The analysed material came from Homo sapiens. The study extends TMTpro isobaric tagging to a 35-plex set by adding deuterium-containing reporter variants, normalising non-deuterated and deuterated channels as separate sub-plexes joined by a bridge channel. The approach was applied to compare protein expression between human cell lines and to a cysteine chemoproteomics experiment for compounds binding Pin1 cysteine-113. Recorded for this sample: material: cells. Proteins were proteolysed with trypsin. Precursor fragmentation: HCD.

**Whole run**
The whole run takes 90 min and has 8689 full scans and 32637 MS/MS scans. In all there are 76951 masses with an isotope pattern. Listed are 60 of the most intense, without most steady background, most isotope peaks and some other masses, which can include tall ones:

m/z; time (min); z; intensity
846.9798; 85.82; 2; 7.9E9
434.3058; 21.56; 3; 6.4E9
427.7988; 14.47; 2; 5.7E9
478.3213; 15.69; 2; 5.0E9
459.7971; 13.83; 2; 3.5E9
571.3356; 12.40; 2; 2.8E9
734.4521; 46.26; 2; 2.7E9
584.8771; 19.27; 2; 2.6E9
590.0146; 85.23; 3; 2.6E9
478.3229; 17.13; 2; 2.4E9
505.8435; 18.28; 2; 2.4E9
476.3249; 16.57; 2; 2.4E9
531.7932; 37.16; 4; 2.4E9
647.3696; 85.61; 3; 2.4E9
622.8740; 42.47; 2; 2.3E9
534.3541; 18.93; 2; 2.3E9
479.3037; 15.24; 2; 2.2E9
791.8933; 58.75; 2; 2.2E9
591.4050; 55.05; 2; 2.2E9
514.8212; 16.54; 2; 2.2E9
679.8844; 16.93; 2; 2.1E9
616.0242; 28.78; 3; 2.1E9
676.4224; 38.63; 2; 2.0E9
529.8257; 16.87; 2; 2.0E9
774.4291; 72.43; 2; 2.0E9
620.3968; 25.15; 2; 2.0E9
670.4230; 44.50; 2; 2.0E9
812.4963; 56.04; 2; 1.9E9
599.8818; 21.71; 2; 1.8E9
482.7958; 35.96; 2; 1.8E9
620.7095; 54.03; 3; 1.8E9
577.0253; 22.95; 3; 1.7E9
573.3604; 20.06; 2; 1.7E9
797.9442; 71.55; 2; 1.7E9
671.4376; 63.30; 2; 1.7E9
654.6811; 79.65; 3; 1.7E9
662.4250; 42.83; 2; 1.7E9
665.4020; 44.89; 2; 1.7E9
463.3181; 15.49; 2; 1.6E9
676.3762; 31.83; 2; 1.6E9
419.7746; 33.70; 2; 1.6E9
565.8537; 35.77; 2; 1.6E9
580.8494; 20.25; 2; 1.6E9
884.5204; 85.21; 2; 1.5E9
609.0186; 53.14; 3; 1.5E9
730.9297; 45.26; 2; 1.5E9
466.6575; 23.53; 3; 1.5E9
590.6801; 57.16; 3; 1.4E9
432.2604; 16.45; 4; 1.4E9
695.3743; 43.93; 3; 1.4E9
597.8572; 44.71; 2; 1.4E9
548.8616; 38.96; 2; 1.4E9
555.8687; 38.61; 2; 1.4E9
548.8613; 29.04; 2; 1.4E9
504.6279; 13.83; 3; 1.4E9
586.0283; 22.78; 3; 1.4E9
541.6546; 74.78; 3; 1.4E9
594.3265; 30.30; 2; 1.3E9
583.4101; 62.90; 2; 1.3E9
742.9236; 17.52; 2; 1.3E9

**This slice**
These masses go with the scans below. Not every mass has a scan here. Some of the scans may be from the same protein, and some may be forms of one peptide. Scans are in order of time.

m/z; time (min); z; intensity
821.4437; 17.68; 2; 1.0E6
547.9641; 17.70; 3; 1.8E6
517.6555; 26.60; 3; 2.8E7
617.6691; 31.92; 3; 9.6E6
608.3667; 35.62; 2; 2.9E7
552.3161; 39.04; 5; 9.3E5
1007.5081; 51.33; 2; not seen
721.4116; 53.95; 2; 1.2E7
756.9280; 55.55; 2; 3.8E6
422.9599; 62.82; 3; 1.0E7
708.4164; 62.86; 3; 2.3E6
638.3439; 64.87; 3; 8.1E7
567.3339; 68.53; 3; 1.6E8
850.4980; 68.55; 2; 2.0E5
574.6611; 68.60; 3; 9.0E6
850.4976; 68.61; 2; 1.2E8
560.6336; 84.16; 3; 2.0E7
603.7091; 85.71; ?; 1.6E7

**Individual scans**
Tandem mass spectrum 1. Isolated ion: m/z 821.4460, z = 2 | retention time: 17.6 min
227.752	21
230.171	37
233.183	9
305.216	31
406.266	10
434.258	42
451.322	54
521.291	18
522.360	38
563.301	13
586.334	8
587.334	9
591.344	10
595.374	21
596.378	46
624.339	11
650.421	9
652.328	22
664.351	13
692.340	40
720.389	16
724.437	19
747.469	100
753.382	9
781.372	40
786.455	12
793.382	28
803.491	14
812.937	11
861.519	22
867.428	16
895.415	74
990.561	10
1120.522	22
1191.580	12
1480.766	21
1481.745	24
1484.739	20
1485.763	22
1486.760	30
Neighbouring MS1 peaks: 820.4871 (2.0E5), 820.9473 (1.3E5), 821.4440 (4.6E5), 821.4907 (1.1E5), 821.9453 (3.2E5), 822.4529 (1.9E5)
Top candidate: (+304.21)-ESMENPQAK(+304.21)
Confidence: 0.99
Fragment assignments:
451.322  y1+
522.360  y2+
650.421  y3+
747.469  y4+
861.519  y5+
990.561  y6+
434.258  b1+
521.291  b2+
652.328  b3+
781.372  b4+
895.415  b5+
1120.522  b7+
1191.580  b8+
406.266  a1+
624.339  a3+
753.382  a4+
867.428  a5+
812.937  p-NH3++
305.216  intact tag

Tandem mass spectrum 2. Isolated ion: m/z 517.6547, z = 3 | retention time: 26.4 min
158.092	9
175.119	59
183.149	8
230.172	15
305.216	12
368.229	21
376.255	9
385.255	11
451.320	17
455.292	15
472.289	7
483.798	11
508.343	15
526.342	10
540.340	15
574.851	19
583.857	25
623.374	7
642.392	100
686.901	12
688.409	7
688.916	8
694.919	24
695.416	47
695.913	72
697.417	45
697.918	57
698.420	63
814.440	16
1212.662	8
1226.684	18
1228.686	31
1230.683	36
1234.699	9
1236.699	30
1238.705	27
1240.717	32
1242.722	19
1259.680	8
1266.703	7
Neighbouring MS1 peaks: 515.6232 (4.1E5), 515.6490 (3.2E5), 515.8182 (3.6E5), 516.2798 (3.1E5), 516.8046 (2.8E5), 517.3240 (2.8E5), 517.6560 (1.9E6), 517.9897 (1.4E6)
Top candidate: (+304.21)-K(+304.21)GDGISPLR
Confidence: 0.99
Fragment assignments:
175.119  y1+
385.255  y3+
472.289  y4+
642.392  y6+
814.440  y8+
455.292  b3++
483.798  b4++
540.340  b5++
583.857  b6++
688.916  b8++
158.092  y1-NH3+
368.229  y3-NH3+
574.851  b6-H2O++
623.374  b7-H2O++
305.216  intact tag

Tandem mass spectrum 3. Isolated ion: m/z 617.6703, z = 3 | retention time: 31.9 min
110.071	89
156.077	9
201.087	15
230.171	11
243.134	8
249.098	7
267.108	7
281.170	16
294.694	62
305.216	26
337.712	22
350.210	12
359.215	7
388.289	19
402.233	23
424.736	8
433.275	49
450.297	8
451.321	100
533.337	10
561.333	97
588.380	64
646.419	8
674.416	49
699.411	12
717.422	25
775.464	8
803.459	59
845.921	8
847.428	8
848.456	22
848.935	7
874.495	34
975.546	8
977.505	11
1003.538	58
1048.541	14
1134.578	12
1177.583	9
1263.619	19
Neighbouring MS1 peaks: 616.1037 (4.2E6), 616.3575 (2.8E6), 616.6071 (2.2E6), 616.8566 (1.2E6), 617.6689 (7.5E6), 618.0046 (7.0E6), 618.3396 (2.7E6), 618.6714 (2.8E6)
Top candidate: (+304.21)-QQLEAEMEHK(+304.21)
Confidence: 0.99
Fragment assignments:
451.321  y1+
588.380  y2+
294.694  y2++
717.422  y3+
359.215  y3++
848.456  y4+
424.736  y4++
977.505  y5+
1048.541  y6+
1177.583  y7+
433.275  b1+
561.333  b2+
674.416  b3+
803.459  b4+
874.495  b5+
1003.538  b6+
1134.578  b7+
1263.619  b8+
699.411  y3-H2O+
350.210  y3-H2O++
533.337  a2+
646.419  a3+
775.464  a4+
975.546  a6+
201.087  int(EA)
243.134  int(LE)
249.098  int(EH-H2O)
267.108  int(EH)
110.071  immonium H
305.216  intact tag

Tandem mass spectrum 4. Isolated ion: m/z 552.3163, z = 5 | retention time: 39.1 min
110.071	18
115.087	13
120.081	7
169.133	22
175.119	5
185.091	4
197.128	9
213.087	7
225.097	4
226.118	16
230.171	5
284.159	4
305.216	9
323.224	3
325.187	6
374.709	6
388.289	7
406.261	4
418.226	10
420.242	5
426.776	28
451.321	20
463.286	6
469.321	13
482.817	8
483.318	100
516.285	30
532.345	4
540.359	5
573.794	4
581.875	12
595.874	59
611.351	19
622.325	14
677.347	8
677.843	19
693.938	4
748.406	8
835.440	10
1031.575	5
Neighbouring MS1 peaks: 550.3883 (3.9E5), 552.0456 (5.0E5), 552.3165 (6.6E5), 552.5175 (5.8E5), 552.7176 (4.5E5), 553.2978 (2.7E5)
Top candidate: (+304.21)-DK(+304.21)LPQPVQPDPVSHC(+57.02)K(+304.21)
Confidence: 0.99
Fragment assignments:
451.321  y1+
611.351  y2+
748.406  y3+
374.709  y3++
835.440  y4+
418.226  y4++
516.285  y6++
573.794  y7++
622.325  y8++
420.242  b1+
426.776  b2++
483.318  b3++
595.874  b5++
693.938  b7++
677.347  y9-H2O++
677.843  y9-NH3++
169.133  int(PV-CO)
185.091  int(PD-CO)
197.128  int(PV)
213.087  int(PD)
225.097  int(SH)
226.118  int(PQ)
284.159  int(PVS)
325.187  int(QPV)
110.071  immonium H
305.216  intact tag

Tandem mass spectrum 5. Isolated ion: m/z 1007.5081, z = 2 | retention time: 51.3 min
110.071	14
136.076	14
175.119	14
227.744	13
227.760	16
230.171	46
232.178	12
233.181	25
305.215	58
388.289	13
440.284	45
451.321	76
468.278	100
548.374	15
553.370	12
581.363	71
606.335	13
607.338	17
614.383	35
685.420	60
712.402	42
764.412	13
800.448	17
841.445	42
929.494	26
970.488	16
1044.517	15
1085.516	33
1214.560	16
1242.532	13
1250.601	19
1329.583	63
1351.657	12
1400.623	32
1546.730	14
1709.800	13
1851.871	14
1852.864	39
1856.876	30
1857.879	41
Top candidate: (+304.21)-YLMEEDEDAYK(+304.21)
Confidence: 0.99
Fragment assignments:
451.321  y1+
614.383  y2+
685.420  y3+
800.448  y4+
929.494  y5+
1044.517  y6+
1546.730  y10+
468.278  b1+
581.363  b2+
712.402  b3+
841.445  b4+
970.488  b5+
1085.516  b6+
1214.560  b7+
1329.583  b8+
1400.623  b9+
440.284  a1+
553.370  a2+
136.076  immonium Y
305.215  intact tag

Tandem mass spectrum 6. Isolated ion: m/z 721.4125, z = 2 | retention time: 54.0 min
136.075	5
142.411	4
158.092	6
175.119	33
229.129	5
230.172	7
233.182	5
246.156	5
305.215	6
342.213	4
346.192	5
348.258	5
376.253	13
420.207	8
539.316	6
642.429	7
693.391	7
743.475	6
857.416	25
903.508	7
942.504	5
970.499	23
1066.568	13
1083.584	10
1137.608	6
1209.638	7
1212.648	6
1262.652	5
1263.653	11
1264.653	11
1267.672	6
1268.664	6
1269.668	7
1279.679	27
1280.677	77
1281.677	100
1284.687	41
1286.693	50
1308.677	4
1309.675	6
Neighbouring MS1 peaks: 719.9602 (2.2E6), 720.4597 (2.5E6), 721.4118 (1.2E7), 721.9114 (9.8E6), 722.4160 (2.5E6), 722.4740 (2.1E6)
Top candidate: (+304.21)-AYC(+57.02)TGLLLAR
Confidence: 0.99
Fragment assignments:
175.119  y1+
246.156  y2+
642.429  y6+
743.475  y7+
903.508  y8+
1066.568  y9+
376.253  b1+
539.316  b2+
857.416  b5+
970.499  b6+
1083.584  b7+
158.092  y1-NH3+
229.129  y2-NH3+
342.213  y3-NH3+
348.258  a1+
942.504  a6+
136.075  immonium Y
305.215  intact tag

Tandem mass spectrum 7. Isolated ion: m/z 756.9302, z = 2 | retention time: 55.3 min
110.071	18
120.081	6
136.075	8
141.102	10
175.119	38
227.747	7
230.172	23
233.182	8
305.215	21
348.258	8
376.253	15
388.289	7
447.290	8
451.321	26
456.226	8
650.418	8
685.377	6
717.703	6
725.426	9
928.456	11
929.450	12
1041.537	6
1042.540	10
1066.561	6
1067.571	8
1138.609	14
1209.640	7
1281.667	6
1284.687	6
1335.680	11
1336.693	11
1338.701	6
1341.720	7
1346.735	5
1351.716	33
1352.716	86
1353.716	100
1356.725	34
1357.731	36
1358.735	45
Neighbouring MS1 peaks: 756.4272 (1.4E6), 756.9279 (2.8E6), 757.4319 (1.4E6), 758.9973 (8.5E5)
Compared with scan 6, the neutral mass is about 71.04 Da heavier. Recurring here: scan 6's b1+, y1+ and y9+. Shifted by that mass: scan 6's b5+ to 928.456 (b6+ here), b6+ to 1041.537 (b7+ here).
Top candidate: (+304.21)-AAYC(+57.02)TGLLLAR
Confidence: 0.75
Fragment assignments:
175.119  y1+
1066.561  y9+
376.253  b1+
447.290  b2+
928.456  b6+
1041.537  b7+
348.258  a1+
136.075  immonium Y
305.215  intact tag
1067.571  y9+ 13C

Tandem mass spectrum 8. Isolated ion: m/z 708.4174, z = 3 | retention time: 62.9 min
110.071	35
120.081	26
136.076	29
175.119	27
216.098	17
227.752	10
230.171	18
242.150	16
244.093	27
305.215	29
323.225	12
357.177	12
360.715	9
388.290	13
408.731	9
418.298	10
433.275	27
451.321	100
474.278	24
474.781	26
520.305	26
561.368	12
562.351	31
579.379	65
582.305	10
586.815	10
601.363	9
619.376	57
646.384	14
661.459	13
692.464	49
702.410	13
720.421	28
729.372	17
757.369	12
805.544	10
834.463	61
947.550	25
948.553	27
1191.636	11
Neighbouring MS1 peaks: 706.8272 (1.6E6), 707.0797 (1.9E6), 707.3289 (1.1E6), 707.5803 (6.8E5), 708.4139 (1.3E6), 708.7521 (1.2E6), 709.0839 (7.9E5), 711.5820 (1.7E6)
Top candidate: (+304.21)-QSVTNLQDQLLQK(+304.21)
Confidence: 0.99
Fragment assignments:
451.321  y1+
579.379  y2+
692.464  y3+
805.544  y4+
702.410  y9++
433.275  b1+
520.305  b2+
619.376  b3+
720.421  b4+
834.463  b5+
947.550  b6+
561.368  y2-H2O+
562.351  y2-NH3+
601.363  b3-H2O+
216.098  int(TN)
242.150  int(LQ)
244.093  int(QD)
357.177  int(LQD)
305.215  intact tag
948.553  b6+ 13C

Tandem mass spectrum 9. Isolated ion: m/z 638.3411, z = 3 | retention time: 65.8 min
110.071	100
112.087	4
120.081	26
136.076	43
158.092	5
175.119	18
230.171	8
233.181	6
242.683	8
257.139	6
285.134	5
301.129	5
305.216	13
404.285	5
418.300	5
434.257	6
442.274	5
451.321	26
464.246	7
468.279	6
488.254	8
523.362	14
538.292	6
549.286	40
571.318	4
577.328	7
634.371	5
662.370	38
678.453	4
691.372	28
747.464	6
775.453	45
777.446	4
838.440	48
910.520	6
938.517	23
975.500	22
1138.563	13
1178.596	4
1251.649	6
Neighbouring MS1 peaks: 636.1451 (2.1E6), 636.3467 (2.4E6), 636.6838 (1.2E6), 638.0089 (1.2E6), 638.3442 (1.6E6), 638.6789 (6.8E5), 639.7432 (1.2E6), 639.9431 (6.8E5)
Top candidate: (+304.21)-EDILYHFNLTTSR
Confidence: 0.99
Fragment assignments:
175.119  y1+
464.246  y4+
577.328  y5+
691.372  y6+
838.440  y7+
975.500  y8+
488.254  y8++
1138.563  y9+
1251.649  y10+
434.257  b1+
549.286  b2+
662.370  b3+
775.453  b4+
938.517  b5+
538.292  b6++
158.092  y1-NH3+
634.371  a3+
910.520  a5+
257.139  int(HF-CO)
285.134  int(HF)
301.129  int(YH)
110.071  immonium H
112.087  immonium R-NH3
120.081  immonium F
136.076  immonium Y
305.216  intact tag

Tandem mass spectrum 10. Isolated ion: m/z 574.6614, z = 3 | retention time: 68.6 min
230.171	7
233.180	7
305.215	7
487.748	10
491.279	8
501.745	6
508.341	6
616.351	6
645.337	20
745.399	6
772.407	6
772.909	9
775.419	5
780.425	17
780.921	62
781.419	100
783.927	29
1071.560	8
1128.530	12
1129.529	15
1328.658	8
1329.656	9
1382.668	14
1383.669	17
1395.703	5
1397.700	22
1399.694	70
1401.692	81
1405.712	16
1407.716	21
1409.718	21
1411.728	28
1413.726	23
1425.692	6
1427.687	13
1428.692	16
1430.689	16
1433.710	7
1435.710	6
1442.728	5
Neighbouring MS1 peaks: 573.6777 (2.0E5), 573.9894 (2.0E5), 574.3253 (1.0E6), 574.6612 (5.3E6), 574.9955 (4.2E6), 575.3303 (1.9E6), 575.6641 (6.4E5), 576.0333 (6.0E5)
Top candidate: unassigned

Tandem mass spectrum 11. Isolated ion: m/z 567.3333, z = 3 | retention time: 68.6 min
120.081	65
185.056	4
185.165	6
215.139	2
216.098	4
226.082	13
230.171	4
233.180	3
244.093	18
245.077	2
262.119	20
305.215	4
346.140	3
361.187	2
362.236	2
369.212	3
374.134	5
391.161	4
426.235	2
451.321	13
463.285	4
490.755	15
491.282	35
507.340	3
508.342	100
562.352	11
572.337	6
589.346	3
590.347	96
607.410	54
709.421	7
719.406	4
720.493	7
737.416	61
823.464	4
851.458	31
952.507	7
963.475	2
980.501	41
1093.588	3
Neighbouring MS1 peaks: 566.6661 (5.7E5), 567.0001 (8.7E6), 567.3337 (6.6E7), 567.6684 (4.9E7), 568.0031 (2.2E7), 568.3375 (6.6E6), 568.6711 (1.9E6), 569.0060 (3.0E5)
Top candidate: (+304.21)-GEVFNELVGK(+304.21)
Confidence: 0.99
Fragment assignments:
451.321  y1+
508.342  y2+
607.410  y3+
720.493  y4+
362.236  b1+
491.282  b2+
590.347  b3+
737.416  b4+
851.458  b5+
980.501  b6+
1093.588  b7+
572.337  b3-H2O+
719.406  b4-H2O+
963.475  b6-NH3+
463.285  a2+
562.352  a3+
709.421  a4+
823.464  a5+
952.507  a6+
216.098  int(NE-CO)
226.082  int(NE-H2O)
244.093  int(NE)
262.119  int(FN)
361.187  int(VFN)
391.161  int(FNE)
120.081  immonium F
305.215  intact tag

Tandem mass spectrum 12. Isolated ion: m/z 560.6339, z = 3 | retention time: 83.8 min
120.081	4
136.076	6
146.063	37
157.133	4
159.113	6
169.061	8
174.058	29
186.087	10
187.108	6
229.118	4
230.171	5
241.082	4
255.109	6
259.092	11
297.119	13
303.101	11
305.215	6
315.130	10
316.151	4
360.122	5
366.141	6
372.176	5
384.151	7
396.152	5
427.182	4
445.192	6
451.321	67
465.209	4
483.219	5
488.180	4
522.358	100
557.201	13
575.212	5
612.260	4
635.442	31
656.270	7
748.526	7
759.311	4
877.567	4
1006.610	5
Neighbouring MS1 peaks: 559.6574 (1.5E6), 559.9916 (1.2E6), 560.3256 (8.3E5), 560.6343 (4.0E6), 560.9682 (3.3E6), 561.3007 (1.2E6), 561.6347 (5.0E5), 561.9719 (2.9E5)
Top candidate: (+42.01)-MEGQSVEELLAK(+304.21)
Confidence: 0.99
Fragment assignments:
451.321  y1+
522.358  y2+
635.442  y3+
748.526  y4+
877.567  y5+
1006.610  y6+
174.058  b1+
303.101  b2+
360.122  b3+
488.180  b4+
575.212  b5+
557.201  b5-H2O+
656.270  b6-H2O+
146.063  a1+
159.113  int(SV-CO)
186.087  int(GQ)
187.108  int(SV)
229.118  int(VE)
241.082  int(EE-H2O)
259.092  int(EE)
297.119  int(EGQ-H2O)
315.130  int(EGQ)
316.151  int(SVE)
372.176  int(EEL)
445.192  int(SVEE)
305.215  intact tag

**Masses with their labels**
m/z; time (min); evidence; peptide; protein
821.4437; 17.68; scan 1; (+304.21)-ESMENPQAK(+304.21); CAMSAP2
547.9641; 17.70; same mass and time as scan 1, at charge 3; (+304.21)-ESMENPQAK(+304.21); CAMSAP2
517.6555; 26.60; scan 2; (+304.21)-K(+304.21)GDGISPLR; CAMSAP2
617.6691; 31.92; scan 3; (+304.21)-QQLEAEMEHK(+304.21); CAMSAP2
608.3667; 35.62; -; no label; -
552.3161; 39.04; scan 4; (+304.21)-DK(+304.21)LPQPVQPDPVSHC(+57.02)K(+304.21); ITGB1
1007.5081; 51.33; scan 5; (+304.21)-YLMEEDEDAYK(+304.21); RPL5
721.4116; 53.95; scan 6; (+304.21)-AYC(+57.02)TGLLLAR; RPL5
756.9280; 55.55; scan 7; (+304.21)-AAYC(+57.02)TGLLLAR (uncertain); RPL5, if the peptide is right
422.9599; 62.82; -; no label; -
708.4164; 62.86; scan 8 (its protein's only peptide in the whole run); (+304.21)-QSVTNLQDQLLQK(+304.21); CNTLN (rests on one peptide)
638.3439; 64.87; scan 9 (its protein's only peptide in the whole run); (+304.21)-EDILYHFNLTTSR; UPP1 (rests on one peptide)
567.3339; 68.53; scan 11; (+304.21)-GEVFNELVGK(+304.21); ITGB1
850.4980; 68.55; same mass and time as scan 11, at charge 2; (+304.21)-GEVFNELVGK(+304.21); ITGB1
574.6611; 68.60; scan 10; no label; -
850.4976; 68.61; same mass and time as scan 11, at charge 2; (+304.21)-GEVFNELVGK(+304.21); ITGB1
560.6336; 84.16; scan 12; (+42.01)-MEGQSVEELLAK(+304.21); RRS1
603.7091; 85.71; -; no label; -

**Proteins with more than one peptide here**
- Scans 1, 2 and 3: 3 peptides of Calmodulin-regulated spectrin-associated protein 2 (CAMSAP2, Q08AD1). These scans cover residues 805-813, 850-858 and 1198-1207 of its 1489 residues.
- Scans 4 and 11: 2 peptides of Integrin beta-1 (ITGB1, P05556). These scans cover residues 229-238 and 677-692 of its 798 residues.
- Scans 5 and 6: 2 peptides of Large ribosomal subunit protein uL18 (RPL5, P46777). These scans cover residues 98-107 and 210-220 of its 297 residues. Scan 7 may belong here too.